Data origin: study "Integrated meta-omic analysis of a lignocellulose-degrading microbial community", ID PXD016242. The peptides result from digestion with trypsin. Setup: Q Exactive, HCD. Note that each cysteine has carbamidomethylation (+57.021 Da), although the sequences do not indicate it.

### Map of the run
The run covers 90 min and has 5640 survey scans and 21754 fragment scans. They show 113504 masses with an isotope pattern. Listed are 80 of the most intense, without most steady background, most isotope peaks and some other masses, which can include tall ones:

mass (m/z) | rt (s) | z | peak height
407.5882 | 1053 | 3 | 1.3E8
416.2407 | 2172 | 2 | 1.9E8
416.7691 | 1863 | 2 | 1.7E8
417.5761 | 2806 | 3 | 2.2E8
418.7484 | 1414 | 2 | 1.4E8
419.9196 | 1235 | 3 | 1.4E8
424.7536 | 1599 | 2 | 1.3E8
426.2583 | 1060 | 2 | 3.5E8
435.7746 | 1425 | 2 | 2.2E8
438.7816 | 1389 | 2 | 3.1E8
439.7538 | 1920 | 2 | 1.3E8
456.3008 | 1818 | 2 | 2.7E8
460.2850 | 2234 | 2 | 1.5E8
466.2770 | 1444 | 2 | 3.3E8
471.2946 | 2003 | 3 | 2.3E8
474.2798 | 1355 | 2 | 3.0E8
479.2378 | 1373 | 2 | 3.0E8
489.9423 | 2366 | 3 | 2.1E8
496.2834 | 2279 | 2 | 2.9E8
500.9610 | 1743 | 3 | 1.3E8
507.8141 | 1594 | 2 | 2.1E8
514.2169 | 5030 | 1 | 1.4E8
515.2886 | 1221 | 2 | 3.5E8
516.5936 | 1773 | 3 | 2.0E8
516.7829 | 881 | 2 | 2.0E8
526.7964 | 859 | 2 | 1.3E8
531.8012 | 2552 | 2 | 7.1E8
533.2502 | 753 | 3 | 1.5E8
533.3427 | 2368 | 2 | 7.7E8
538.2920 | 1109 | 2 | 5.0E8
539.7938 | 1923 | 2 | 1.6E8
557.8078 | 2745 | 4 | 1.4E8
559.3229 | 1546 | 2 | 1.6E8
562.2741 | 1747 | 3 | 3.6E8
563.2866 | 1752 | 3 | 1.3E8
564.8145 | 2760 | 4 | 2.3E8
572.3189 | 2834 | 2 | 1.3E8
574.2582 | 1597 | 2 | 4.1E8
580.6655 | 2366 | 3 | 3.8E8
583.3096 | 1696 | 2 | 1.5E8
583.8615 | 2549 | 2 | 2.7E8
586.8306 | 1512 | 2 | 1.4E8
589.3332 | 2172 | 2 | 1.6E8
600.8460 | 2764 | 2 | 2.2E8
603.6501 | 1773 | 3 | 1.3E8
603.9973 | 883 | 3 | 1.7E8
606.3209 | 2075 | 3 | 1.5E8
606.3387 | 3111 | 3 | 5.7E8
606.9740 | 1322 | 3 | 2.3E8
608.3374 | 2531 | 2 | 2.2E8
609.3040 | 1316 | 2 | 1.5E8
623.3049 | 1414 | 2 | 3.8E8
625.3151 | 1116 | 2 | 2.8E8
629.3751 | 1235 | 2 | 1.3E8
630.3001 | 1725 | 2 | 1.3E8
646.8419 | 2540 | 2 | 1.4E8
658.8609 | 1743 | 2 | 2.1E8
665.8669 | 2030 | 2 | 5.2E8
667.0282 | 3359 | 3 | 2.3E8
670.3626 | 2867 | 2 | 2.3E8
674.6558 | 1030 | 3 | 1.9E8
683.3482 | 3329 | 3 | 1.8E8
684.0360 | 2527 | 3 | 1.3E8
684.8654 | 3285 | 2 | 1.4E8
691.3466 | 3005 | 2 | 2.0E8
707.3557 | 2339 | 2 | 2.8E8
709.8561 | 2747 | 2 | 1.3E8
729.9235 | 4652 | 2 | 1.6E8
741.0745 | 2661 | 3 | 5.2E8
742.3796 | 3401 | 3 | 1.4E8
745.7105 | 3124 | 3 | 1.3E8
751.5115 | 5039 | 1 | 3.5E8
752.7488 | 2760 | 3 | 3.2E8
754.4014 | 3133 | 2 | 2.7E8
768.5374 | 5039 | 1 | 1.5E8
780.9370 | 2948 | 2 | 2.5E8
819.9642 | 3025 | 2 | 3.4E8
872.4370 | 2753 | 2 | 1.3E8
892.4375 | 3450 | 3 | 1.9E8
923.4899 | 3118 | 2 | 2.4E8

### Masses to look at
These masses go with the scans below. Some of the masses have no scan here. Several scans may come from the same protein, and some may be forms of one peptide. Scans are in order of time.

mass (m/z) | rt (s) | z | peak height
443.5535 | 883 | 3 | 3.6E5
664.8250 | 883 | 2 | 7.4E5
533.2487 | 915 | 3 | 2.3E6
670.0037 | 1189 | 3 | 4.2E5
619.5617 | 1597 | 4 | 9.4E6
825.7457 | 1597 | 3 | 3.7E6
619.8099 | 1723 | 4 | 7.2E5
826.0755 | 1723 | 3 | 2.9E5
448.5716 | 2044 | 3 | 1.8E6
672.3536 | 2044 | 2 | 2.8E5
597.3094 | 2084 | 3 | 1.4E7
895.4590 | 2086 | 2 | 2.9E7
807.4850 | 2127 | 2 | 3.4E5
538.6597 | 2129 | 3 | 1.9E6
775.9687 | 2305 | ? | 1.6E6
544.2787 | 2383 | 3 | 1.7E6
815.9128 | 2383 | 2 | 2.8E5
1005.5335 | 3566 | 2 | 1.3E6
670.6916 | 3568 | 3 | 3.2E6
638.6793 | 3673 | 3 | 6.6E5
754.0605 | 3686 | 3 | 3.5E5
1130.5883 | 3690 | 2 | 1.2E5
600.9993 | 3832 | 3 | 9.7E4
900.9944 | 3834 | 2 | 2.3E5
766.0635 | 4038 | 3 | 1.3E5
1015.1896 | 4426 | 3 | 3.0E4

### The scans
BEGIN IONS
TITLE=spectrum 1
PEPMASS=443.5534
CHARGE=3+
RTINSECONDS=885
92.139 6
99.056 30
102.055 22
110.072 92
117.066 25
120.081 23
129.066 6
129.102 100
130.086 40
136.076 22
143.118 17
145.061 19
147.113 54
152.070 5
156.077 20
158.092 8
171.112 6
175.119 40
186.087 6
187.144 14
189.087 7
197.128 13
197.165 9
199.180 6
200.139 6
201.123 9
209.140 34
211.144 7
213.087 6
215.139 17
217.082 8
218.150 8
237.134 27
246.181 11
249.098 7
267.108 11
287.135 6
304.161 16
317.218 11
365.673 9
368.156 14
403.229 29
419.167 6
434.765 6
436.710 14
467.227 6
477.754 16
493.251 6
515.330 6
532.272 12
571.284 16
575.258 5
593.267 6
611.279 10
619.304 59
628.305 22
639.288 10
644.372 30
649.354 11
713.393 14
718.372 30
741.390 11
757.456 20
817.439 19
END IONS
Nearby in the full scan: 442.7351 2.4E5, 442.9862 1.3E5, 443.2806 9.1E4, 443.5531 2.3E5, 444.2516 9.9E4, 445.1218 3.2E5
Peaks accounted for: {"y1 +R": 175.119, "y2 +E": 304.161, "y3 +V": 403.229, "y4 +E": 532.272, "y5 +S": 619.304, "y6 +V": 718.372, "y7 +V": 817.439, "y8²⁺ +H": 477.754, "b2 +GS": 145.061, "b6": 611.279, "y1-NH3": 158.092, "y2-NH3": 287.135, "b6-H2O": 593.267, "a2": 117.066, "internal TEH": 368.156, "internal TEHV": 467.227, "immonium E": 102.055, "immonium H": 110.072}
Suggested sequence: GSTEHVVSEVER
Estimated confidence: 99%

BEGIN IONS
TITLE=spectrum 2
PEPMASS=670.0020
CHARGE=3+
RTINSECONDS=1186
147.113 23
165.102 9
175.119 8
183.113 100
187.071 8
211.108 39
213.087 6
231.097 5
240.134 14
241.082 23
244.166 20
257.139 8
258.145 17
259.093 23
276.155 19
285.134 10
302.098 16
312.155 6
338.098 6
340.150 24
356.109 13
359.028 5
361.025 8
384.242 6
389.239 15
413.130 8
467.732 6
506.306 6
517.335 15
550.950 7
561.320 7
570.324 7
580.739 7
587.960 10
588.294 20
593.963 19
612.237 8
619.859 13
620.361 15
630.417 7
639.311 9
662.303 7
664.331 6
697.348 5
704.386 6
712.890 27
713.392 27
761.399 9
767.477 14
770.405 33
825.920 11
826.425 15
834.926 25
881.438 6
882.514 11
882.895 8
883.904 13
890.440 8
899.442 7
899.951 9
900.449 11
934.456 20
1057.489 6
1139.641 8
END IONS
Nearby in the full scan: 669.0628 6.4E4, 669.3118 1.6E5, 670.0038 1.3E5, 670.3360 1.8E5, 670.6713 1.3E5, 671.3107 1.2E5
Peaks accounted for: {"y1 +K": 147.113, "y2 +E": 276.155, "y3 +I": 389.239, "y4 +K": 517.335, "y5 +I": 630.417, "y6 +H": 767.477, "y6²⁺": 384.242, "y9 +EKD": 1139.641, "y9²⁺": 570.324, "y10²⁺ +V": 619.859, "y12²⁺ +GE": 712.890, "y13²⁺ +D": 770.405, "y14²⁺ +E": 834.926, "y15²⁺ +E": 899.442, "b2 +(-17.03)-QV": 211.108, "b3 +E": 340.150, "y2-H2O": 258.145, "y9-H2O²⁺": 561.320, "y13-H2O²⁺": 761.399, "y14-H2O²⁺": 825.920, "y15-H2O²⁺": 890.440, "a2": 183.113, "a3": 312.155, "parent-NH3³⁺": 664.331, "internal GE": 187.071, "internal EE-CO": 231.097, "internal EE-H2O": 241.082, "internal EE": 259.093, "internal EDG": 302.098, "y10²⁺ isotope": 620.361, "y12²⁺ isotope": 713.392, "y14-H2O²⁺ isotope": 826.425, "y15²⁺ isotope": 899.951, "y15²⁺ 2nd isotope": 900.449}
Suggested sequence: (-17.03)-QVEEDGEVEKDHIKIEK
Estimated confidence: 99%

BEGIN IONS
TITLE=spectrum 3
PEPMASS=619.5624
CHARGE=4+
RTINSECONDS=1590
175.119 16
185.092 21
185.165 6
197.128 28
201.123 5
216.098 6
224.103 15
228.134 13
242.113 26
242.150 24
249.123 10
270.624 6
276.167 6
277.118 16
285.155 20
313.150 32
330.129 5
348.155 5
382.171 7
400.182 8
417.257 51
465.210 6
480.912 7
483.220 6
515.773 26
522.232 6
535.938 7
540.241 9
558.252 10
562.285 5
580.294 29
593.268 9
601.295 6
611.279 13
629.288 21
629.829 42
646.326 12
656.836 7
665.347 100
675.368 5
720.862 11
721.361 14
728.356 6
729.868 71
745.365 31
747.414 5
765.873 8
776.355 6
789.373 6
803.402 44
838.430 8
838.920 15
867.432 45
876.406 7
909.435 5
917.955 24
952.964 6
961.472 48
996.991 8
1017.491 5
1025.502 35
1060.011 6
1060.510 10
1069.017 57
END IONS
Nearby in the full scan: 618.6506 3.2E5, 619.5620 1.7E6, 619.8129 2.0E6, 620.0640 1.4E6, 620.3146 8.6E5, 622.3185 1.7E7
Peaks accounted for: {"y1 +R": 175.119, "y3 +KN": 417.257, "y5 +ND": 646.326, "y8²⁺ +LRD": 515.773, "y9²⁺ +E": 580.294, "y10²⁺ +V": 629.829, "y11²⁺ +A": 665.347, "y12²⁺ +E": 729.868, "y13²⁺ +F": 803.402, "y13³⁺": 535.938, "y14²⁺ +A": 838.920, "y15²⁺ +G": 867.432, "y16²⁺ +T": 917.955, "y17²⁺ +S": 961.472, "y18²⁺ +A": 996.991, "y19²⁺ +G": 1025.502, "y20²⁺ +S": 1069.017, "y21³⁺ +P": 745.365, "b3 +AAV": 242.150, "b12": 1017.491, "y11-NH3²⁺": 656.836, "y12-H2O²⁺": 720.862, "y12-NH3²⁺": 721.361, "y16-NH3²⁺": 909.435, "y17-NH3²⁺": 952.964, "y20-H2O²⁺": 1060.011, "y20-NH3²⁺": 1060.510, "internal PS": 185.092, "internal VP": 197.128, "internal SGA": 216.098, "internal PSG-H2O": 224.103, "internal PSG": 242.113, "internal FE-CO": 249.123, "internal FE": 277.118, "internal PSGA": 313.150, "internal AFE": 348.155, "internal PSGAS": 400.182}
Suggested sequence: AAVPSGASTGAFEAVELRDNDKNR
Estimated confidence: 99%

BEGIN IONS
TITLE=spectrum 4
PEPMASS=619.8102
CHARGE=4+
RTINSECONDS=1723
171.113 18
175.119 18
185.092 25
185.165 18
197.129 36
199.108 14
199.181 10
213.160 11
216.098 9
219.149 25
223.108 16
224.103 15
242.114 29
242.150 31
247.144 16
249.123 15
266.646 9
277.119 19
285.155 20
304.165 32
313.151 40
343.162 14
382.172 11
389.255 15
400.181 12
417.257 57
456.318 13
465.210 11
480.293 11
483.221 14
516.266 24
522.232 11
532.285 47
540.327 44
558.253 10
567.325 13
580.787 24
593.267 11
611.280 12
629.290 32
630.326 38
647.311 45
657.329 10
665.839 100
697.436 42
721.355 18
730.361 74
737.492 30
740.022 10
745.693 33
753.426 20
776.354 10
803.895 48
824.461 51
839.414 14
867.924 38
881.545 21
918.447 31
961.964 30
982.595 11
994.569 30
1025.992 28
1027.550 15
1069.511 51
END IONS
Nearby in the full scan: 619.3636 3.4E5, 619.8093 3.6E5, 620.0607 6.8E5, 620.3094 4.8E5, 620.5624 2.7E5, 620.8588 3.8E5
Against scan 3, this peptide measures about 0.99 Da heavier. The peaks in common include scan 3's b3, y1 and y3. Shifted by that mass, divided by the ion's charge: scan 3's y5 to 647.311, y8²⁺ to 516.266, y9²⁺ to 580.787, y10²⁺ to 630.326, y11²⁺ to 665.839.
Peaks accounted for: {"y1 +R": 175.119, "y3 +KN": 417.257, "y4 +D": 532.285, "y4²⁺": 266.646, "y5 +N(+0.98)": 647.311, "y7 +RD": 918.447, "y8²⁺ +L": 516.266, "y9²⁺ +E": 580.787, "y10²⁺ +V": 630.326, "y11²⁺ +A": 665.839, "y12²⁺ +E": 730.361, "y13²⁺ +F": 803.895, "y14²⁺ +A": 839.414, "y15²⁺ +G": 867.924, "y17²⁺ +ST": 961.964, "y19²⁺ +GA": 1025.992, "y20²⁺ +S": 1069.511, "y21³⁺ +P": 745.693, "b3 +AAV": 242.150, "y11-NH3²⁺": 657.329, "y12-H2O²⁺": 721.355, "internal AV": 171.113, "internal PS": 185.092, "internal VP": 197.129, "internal SGA": 216.098, "internal PSG-H2O": 224.103, "internal PSG": 242.114, "internal FE-CO": 249.123, "internal FE": 277.119, "internal PSGA": 313.151, "internal PSGAS": 400.181}
Suggested sequence: AAVPSGASTGAFEAVELRDN(+0.98)DKNR
Estimated confidence: 98%

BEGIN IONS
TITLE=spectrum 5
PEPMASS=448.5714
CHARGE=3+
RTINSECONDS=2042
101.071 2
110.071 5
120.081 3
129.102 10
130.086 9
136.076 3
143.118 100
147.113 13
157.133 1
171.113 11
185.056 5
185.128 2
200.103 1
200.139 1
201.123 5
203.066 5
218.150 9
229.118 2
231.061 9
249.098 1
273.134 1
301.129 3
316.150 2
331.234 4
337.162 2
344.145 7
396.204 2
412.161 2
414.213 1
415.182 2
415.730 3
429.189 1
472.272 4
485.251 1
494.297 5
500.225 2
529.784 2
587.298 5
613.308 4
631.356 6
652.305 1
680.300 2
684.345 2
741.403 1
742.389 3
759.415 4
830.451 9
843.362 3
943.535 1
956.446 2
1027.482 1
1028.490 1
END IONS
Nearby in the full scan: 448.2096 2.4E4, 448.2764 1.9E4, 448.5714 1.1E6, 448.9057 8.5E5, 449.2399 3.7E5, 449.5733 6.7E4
Peaks accounted for: {"y1 +K": 147.113, "y2 +A": 218.150, "y3 +L": 331.234, "y4 +Y": 494.297, "y5 +H": 631.356, "y6 +Q": 759.415, "y7 +A": 830.451, "y7²⁺": 415.730, "y8 +L": 943.535, "y8²⁺": 472.272, "y9²⁺ +D": 529.784, "y10²⁺ +D": 587.298, "b2 +GI": 171.113, "y1-H2O": 129.102, "y1-NH3": 130.086, "y2-H2O": 200.139, "y2-NH3": 201.123, "y6-NH3": 742.389, "a2": 143.118, "internal LA-CO": 157.133, "internal LA": 185.128, "internal AQ": 200.103, "internal DD-CO": 203.066, "internal ID": 229.118, "internal DD": 231.061, "internal HY-CO": 273.134, "internal HY": 301.129, "internal AQH": 337.162, "internal IDD": 344.145, "internal HYL": 414.213, "internal DDLA": 415.182, "internal QHY": 429.189, "internal HYLA": 485.251, "internal AQHY": 500.225, "immonium Q": 101.071, "immonium H": 110.071, "immonium Y": 136.076}
Suggested sequence: GIDDLAQHYLAK
Estimated confidence: 99%

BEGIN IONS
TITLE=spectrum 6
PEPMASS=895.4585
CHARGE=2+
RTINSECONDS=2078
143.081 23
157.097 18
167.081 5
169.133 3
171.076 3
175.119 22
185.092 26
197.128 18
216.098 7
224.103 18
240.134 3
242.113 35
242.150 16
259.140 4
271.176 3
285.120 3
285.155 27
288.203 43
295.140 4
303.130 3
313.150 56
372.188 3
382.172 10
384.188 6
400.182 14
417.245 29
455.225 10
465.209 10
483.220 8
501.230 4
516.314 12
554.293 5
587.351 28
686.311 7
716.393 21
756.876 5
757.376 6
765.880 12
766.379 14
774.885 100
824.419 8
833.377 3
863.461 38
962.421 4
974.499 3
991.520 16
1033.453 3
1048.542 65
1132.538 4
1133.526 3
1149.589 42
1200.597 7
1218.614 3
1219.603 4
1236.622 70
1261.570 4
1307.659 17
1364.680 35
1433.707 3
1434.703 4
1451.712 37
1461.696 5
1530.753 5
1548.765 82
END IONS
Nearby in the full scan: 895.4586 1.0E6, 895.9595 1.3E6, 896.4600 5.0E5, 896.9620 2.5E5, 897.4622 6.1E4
Peaks accounted for: none made
Suggested sequence: unknown

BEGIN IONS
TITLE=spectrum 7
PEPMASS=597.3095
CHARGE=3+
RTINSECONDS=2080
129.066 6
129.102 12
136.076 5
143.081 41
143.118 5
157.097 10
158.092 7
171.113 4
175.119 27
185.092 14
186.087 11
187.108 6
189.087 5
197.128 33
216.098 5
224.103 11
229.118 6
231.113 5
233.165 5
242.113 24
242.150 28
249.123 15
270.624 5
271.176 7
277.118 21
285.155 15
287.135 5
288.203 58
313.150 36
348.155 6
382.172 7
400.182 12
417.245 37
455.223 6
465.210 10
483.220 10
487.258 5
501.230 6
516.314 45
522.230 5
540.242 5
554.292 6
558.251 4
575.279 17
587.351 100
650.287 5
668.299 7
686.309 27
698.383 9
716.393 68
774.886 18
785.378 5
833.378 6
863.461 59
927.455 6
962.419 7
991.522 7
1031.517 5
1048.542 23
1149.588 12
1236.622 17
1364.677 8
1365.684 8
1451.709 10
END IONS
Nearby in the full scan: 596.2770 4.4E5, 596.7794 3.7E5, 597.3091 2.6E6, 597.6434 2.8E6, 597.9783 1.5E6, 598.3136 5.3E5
Peaks accounted for: none made
Suggested sequence: no confident match

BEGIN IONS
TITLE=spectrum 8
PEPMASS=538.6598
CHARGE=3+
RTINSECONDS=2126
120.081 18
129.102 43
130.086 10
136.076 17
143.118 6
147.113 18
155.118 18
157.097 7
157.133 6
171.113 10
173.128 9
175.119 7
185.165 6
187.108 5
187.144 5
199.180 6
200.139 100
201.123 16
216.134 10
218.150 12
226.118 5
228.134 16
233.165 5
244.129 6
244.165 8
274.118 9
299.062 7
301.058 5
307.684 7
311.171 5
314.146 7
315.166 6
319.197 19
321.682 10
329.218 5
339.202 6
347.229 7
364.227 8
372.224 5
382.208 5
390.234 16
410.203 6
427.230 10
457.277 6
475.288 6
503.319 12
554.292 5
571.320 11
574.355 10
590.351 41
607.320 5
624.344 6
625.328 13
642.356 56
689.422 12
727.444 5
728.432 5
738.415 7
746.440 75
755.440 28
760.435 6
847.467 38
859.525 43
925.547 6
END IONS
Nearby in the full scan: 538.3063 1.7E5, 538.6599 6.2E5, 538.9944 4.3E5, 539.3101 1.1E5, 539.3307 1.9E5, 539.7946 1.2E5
Peaks accounted for: {"y1 +K": 147.113, "y2 +A": 218.150, "y3 +T": 319.197, "y4 +A": 390.234, "y5 +L": 503.319, "y6 +S": 590.351, "y7 +V": 689.422, "y8 +G": 746.440, "y9 +L": 859.525, "b2 +SK": 216.134, "b3 +L": 329.218, "b5 +GA": 457.277, "b6 +N": 571.320, "b7 +A": 642.356, "b7²⁺": 321.682, "b8 +I": 755.440, "b10 +LG": 925.547, "y1-H2O": 129.102, "y1-NH3": 130.086, "y2-H2O": 200.139, "y2-NH3": 201.123, "y4-H2O": 372.224, "y4-NH3²⁺": 187.108, "y8-H2O": 728.432, "b6-NH3": 554.292, "b7-H2O": 624.344, "b7-NH3": 625.328, "b8-NH3": 738.415, "a8": 727.444, "internal LG-CO": 143.118, "internal GV": 157.097, "internal LG": 171.113, "internal GVS-H2O": 226.118, "internal GVS": 244.129, "internal GANA": 314.146}
Suggested sequence: SKLGANAILGVSLATAK
Estimated confidence: 99%

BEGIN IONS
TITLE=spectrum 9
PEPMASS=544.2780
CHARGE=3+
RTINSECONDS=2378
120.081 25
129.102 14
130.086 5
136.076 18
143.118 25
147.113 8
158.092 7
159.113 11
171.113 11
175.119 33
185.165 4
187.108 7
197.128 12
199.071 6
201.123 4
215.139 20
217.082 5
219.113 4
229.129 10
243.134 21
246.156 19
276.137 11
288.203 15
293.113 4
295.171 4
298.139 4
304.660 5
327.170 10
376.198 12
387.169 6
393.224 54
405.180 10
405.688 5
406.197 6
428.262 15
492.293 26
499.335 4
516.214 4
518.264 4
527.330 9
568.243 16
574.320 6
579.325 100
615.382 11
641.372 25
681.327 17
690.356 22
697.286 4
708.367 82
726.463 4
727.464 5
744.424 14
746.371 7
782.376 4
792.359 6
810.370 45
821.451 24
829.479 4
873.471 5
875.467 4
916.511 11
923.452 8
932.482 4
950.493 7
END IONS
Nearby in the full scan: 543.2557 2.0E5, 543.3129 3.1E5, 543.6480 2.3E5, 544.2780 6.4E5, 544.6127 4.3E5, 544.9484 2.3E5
Peaks accounted for: {"y1 +R": 175.119, "y2 +A": 246.156, "y3 +F": 393.224, "y4 +V": 492.293, "y5 +S": 579.325, "y6 +E": 708.367, "y7 +I": 821.451, "y8 +E": 950.493, "b2 +M(+15.99)K": 276.137, "b3 +Q(+0.98)": 405.180, "b4 +Y": 568.243, "b5 +L": 681.327, "b6 +E": 810.370, "b6²⁺": 405.688, "b7 +I": 923.452, "y1-NH3": 158.092, "y2-NH3": 229.129, "y3-NH3": 376.198, "y6-H2O": 690.356, "y8-H2O": 932.482, "b3-H2O": 387.169, "b6-CH4SO": 746.371, "b6-H2O": 792.359, "a6": 782.376, "internal SV-CO": 159.113, "internal SV": 187.108, "internal ES-H2O": 199.071, "internal LE-CO": 215.139, "internal ES": 217.082, "internal FA": 219.113, "internal LE": 243.134, "internal Q(+0.98)Y": 293.113, "internal Q(+0.98)YL": 406.197, "immonium F": 120.081, "immonium Y": 136.076}
Suggested sequence: M(+15.99)KQ(+0.98)YLEIESVFAR
Estimated confidence: 99%

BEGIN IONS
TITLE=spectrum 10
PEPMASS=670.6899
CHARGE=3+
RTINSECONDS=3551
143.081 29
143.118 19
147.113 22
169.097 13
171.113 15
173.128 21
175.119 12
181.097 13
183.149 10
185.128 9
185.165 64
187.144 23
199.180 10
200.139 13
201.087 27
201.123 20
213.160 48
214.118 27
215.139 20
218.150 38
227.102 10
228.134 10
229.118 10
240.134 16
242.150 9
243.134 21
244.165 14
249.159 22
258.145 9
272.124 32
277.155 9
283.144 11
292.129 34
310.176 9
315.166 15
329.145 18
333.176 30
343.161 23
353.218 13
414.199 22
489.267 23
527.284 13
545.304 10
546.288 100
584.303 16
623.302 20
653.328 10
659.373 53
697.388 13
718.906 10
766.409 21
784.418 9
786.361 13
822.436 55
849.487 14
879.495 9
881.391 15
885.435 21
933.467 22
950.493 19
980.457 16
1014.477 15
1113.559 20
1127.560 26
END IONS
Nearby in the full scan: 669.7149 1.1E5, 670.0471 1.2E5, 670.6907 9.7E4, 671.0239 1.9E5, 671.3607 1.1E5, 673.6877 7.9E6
Peaks accounted for: {"y1 +K": 147.113, "y2 +A": 218.150, "y3 +N(+0.98)": 333.176, "y5 +GV": 489.267, "y6 +G": 546.288, "y7 +I": 659.373, "y8 +Y": 822.436, "y9 +Q": 950.493, "y10 +Y": 1113.559, "b2 +AA": 143.081, "b3 +A": 214.118, "b4 +E": 343.161, "b5 +A": 414.199, "b6 +L": 527.284, "b7 +G": 584.303, "b8 +L": 697.388, "b9 +S": 784.418, "y2-H2O": 200.139, "y2-NH3": 201.123, "y3-H2O": 315.166, "y9-NH3": 933.467, "b9-H2O": 766.409, "b10-H2O": 879.495, "internal LG-CO": 143.118, "internal LG": 171.113, "internal AL": 185.128, "internal AE": 201.087, "internal IGG": 228.134, "internal GLS-H2O": 240.134, "internal ALG": 242.150, "internal LY-CO": 249.159, "internal GLS": 258.145, "internal AAE": 272.124, "internal LY": 277.155, "internal YQ": 292.129, "internal GGVN(+0.98)": 329.145}
Suggested sequence: AAAEALGLSLYQYIGGVN(+0.98)AK
Estimated confidence: 99%

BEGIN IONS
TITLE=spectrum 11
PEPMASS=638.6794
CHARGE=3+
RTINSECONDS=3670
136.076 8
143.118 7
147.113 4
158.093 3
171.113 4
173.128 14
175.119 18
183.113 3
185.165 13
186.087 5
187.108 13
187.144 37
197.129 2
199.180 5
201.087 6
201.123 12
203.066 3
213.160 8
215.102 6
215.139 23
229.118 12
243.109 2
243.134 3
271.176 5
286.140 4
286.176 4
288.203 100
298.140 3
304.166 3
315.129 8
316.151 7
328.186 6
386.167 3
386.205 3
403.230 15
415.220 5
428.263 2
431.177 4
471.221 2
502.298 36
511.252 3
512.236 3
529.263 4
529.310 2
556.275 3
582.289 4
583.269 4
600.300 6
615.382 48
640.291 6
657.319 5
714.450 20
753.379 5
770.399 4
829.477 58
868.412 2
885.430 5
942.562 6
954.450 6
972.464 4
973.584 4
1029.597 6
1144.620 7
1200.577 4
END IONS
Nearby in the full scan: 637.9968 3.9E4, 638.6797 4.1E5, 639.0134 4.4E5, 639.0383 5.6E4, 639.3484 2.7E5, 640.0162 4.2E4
Peaks accounted for: {"y1 +R": 175.119, "y2 +L": 288.203, "y3 +D": 403.230, "y4 +V": 502.298, "y5 +L": 615.382, "y6 +V": 714.450, "y7 +D": 829.477, "y8 +I": 942.562, "y9 +S": 1029.597, "y10 +D": 1144.620, "b2 +TL": 215.139, "b3 +A": 286.176, "b4 +E": 415.220, "b5 +N": 529.263, "b6 +A": 600.300, "b7 +G": 657.319, "b8 +L": 770.399, "b9 +D": 885.430, "b10 +S": 972.464, "b12 +ID": 1200.577, "y1-NH3": 158.093, "y2-NH3": 271.176, "y3-NH3": 386.205, "b2-H2O": 197.129, "b5-H2O": 511.252, "b5-NH3": 512.236, "b6-H2O": 582.289, "b6-NH3": 583.269, "b7-NH3": 640.291, "b8-NH3": 753.379, "b10-H2O": 954.450, "a2": 187.144, "internal GL-CO": 143.118, "internal GL": 171.113, "internal SI-CO": 173.128, "internal SI-H2O": 183.113, "internal VL-CO": 185.165, "internal NA": 186.087, "internal DV-CO": 187.108, "internal AE": 201.087, "internal SI": 201.123, "internal DS": 203.066, "internal VL": 213.160, "internal DV": 215.102, "internal LD": 229.118, "internal NAG": 243.109, "internal GLD": 286.140, "internal LDS-H2O": 298.140, "internal AEN": 315.129, "internal LDS": 316.151, "internal IDV": 328.186, "internal AENA": 386.167, "internal DSID": 431.177}
Suggested sequence: TLAENAGLDSIDVLVDLR
Estimated confidence: 99%

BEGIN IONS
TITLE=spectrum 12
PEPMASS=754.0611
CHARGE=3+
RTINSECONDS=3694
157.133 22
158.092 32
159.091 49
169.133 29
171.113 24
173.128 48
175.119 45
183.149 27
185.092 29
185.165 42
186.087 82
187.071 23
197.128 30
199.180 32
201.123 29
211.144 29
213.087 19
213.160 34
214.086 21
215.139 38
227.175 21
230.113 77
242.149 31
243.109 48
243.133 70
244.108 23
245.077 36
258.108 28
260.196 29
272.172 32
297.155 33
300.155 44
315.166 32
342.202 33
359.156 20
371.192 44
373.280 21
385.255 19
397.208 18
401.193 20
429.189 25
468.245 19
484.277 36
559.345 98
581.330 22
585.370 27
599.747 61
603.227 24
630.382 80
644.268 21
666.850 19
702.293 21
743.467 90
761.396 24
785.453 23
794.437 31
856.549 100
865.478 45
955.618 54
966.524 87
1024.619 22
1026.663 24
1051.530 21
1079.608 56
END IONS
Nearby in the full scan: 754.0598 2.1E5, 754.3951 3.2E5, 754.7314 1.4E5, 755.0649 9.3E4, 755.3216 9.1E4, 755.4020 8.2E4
Peaks accounted for: {"y2 +LK": 260.196, "y3 +L": 373.280, "y5 +GE": 559.345, "y6 +A": 630.382, "y7 +I": 743.467, "y8 +I": 856.549, "y9 +V": 955.618, "y10 +A": 1026.663, "b2 +TQ": 230.113, "b3 +E": 359.156, "b5 +DE": 603.227, "b6 +V": 702.293, "b2-NH3": 213.087, "internal IAG": 242.149, "internal AGE": 258.108, "internal GEL": 300.155, "internal IAGE": 371.192}
Suggested sequence: TQEDEVGDGTTTAVIIAGELLK
Estimated confidence: 99%

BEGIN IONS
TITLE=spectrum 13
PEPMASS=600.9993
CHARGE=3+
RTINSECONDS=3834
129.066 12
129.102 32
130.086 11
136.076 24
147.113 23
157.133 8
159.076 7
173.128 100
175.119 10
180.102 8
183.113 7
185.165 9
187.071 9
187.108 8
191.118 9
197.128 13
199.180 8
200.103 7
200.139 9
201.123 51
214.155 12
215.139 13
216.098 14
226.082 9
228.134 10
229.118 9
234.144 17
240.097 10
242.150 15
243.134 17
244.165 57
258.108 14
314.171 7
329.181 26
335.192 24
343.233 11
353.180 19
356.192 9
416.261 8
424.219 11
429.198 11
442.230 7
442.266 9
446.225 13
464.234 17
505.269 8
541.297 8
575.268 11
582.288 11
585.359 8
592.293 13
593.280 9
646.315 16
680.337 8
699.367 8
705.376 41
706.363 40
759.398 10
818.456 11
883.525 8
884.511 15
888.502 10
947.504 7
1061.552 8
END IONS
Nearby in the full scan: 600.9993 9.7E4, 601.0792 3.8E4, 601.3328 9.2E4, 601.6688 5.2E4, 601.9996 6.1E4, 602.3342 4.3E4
Peaks accounted for: {"y1 +K": 147.113, "y2 +P": 244.165, "y3 +V": 343.233, "y5 +EI": 585.359, "y8 +DAL": 884.511, "b2 +EQ": 258.108, "b4 +LA": 442.230, "b5 +V": 541.297, "b7 +SA": 699.367, "y1-H2O": 129.102, "y1-NH3": 130.086, "b2-H2O": 240.097, "b3-H2O": 353.180, "b4-H2O": 424.219, "internal ALE": 314.171, "internal AVSA": 329.181, "internal DALE": 429.198}
Suggested sequence: EQLAVSAFADALEIVPK
Estimated confidence: 99%
Probable co-eluting peptide: NLQYFYTLIDDAVAR (3+, m/z 601.31): y1 175.119, b2 228.134, b3 356.192, y4 416.261, y6 646.315, y7 759.398

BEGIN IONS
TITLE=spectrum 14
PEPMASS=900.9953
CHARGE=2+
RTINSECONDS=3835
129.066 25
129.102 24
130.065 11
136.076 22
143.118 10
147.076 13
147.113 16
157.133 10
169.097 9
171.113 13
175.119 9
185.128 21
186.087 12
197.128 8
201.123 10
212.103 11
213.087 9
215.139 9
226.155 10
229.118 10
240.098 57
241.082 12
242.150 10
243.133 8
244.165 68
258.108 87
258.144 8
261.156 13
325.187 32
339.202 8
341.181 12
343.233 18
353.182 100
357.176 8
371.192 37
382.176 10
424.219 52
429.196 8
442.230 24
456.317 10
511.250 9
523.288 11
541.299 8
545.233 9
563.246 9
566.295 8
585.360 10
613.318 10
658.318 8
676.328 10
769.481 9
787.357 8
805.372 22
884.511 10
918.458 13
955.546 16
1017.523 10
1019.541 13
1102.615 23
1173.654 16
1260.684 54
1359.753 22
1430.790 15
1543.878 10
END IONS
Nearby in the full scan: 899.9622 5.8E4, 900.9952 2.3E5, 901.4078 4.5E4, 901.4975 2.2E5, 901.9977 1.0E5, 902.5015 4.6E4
Same neutral mass as scan 13, in a different charge state and at about the same time. Shared peaks include that scan's b2, b4, b5, y1, y2, y3, y5 and y8.
Peaks accounted for: {"y1 +K": 147.113, "y2 +P": 244.165, "y3 +V": 343.233, "y4 +I": 456.317, "y5 +E": 585.360, "y7 +AL": 769.481, "y8 +D": 884.511, "y9 +A": 955.546, "y10 +F": 1102.615, "y11 +A": 1173.654, "y12 +S": 1260.684, "y13 +V": 1359.753, "y14 +A": 1430.790, "y15 +L": 1543.878, "b2 +EQ": 258.108, "b3 +L": 371.192, "b4 +A": 442.230, "b5 +V": 541.299, "y1-H2O": 129.102, "y2-H2O": 226.155, "b2-H2O": 240.098, "b2-NH3": 241.082, "b3-H2O": 353.182, "b4-H2O": 424.219, "b5-H2O": 523.288, "internal AV-CO": 143.118, "internal LA-CO": 157.133, "internal AV": 171.113, "internal LA": 185.128, "internal VP": 197.128, "internal LE-CO": 215.139, "internal QL": 242.150, "internal LE": 243.133, "internal AVS": 258.144, "internal DALE": 429.196}
Suggested sequence: EQLAVSAFADALEIVPK
Estimated confidence: 99%

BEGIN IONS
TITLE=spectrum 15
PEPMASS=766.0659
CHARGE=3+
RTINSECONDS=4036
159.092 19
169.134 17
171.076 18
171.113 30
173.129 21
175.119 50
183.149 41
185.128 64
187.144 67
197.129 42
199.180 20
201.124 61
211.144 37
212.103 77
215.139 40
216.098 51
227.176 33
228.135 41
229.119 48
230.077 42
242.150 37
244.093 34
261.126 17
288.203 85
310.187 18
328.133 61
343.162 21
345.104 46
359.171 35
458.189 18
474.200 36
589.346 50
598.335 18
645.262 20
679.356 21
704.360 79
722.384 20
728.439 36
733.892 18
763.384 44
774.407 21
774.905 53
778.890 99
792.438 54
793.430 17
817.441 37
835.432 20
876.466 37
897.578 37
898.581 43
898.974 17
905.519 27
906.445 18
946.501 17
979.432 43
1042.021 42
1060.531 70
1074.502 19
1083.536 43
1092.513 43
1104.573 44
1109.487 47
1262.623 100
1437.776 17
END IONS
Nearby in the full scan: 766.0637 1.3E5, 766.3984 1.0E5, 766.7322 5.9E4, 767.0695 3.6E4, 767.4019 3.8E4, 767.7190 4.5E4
Peaks accounted for: none made
Suggested sequence: no reliable match

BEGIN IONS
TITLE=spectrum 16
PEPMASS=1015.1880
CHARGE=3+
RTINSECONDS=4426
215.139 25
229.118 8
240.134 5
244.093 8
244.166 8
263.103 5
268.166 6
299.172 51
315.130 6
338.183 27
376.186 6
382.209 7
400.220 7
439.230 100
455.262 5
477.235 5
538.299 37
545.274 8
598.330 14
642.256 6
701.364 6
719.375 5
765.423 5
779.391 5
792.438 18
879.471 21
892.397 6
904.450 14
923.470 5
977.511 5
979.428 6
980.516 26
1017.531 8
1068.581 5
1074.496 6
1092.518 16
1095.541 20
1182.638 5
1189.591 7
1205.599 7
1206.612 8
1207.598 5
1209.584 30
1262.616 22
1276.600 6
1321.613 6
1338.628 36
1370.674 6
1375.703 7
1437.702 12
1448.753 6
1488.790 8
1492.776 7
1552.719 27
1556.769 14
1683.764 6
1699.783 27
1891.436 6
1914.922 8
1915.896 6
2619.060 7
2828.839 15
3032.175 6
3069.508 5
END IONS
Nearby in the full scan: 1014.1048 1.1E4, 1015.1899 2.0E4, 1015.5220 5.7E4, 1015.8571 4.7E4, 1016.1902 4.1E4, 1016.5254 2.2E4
Peaks accounted for: {"y2 +YR": 338.183, "y3 +T": 439.230, "y4 +V": 538.299, "y6 +NL": 765.423, "y7 +N": 879.471, "y8 +T": 980.516, "y9 +D": 1095.541, "y10 +N": 1209.584, "y11 +E": 1338.628, "y12 +V": 1437.702, "y13 +D": 1552.719, "y14 +F": 1699.783, "b3 +NAI": 299.172, "b4 +T": 400.220, "b9": 904.450, "b10 +L": 1017.531, "y11-NH3": 1321.613, "b4-H2O": 382.209, "b5-H2O": 545.274, "internal IT": 215.139, "internal VE": 229.118, "internal EN": 244.093, "internal FD": 263.103, "internal LFD": 376.186, "internal TLFD": 477.235}
Suggested sequence: NAITYNGGLLITLFDVENDTNNLVTYR
Estimated confidence: 99%

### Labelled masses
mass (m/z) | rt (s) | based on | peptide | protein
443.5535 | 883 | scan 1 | GSTEHVVSEVER | thsB
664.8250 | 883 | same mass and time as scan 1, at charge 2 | GSTEHVVSEVER | thsB
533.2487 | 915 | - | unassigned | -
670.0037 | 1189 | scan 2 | (-17.03)-QVEEDGEVEKDHIKIEK | thsB
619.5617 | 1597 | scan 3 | AAVPSGASTGAFEAVELRDNDKNR | eno
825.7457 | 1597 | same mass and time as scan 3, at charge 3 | AAVPSGASTGAFEAVELRDNDKNR | eno
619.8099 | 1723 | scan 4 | AAVPSGASTGAFEAVELRDN(+0.98)DKNR | eno
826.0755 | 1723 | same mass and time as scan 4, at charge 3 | AAVPSGASTGAFEAVELRDN(+0.98)DKNR | eno
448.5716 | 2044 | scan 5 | GIDDLAQHYLAK | thsB
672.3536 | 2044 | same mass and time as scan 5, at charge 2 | GIDDLAQHYLAK | thsB
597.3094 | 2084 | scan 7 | unassigned | -
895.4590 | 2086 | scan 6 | unassigned | -
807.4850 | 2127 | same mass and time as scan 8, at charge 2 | SKLGANAILGVSLATAK | eno
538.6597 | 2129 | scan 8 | SKLGANAILGVSLATAK | eno
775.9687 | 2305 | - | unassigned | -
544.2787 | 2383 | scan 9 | M(+15.99)KQ(+0.98)YLEIESVFAR | eno
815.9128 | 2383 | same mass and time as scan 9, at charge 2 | M(+15.99)KQ(+0.98)YLEIESVFAR | eno
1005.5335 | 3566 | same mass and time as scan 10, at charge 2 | AAAEALGLSLYQYIGGVN(+0.98)AK | eno
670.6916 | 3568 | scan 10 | AAAEALGLSLYQYIGGVN(+0.98)AK | eno
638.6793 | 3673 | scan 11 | TLAENAGLDSIDVLVDLR | thsB (or a close relative)
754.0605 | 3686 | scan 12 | TQEDEVGDGTTTAVIIAGELLK | thsB (or a close relative)
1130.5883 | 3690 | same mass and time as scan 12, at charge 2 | TQEDEVGDGTTTAVIIAGELLK | thsB (or a close relative)
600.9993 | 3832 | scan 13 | EQLAVSAFADALEIVPK | a variant or close relative of thsB
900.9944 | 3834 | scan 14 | EQLAVSAFADALEIVPK | a variant or close relative of thsB
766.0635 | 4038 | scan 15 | unassigned | -
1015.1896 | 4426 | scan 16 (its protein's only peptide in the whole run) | NAITYNGGLLITLFDVENDTNNLVTYR | Copper amine oxidase-like domain-containing protein (A3DCG1) (rests on one peptide)

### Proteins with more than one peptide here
- Scans 1, 2, 5, 11, 12, 13 and 14: 6 peptides of Thermosome subunit beta (thsB, O26885, Methanothermobacter thermautotrophicus) or of its close relatives.
- Scans 3, 4, 8, 9 and 10: 4 peptides of Enolase (eno, A3DBQ5, Acetivibrio thermocellus). These scans cover residues 1-13, 38-61 and 107-143 of its 433 residues.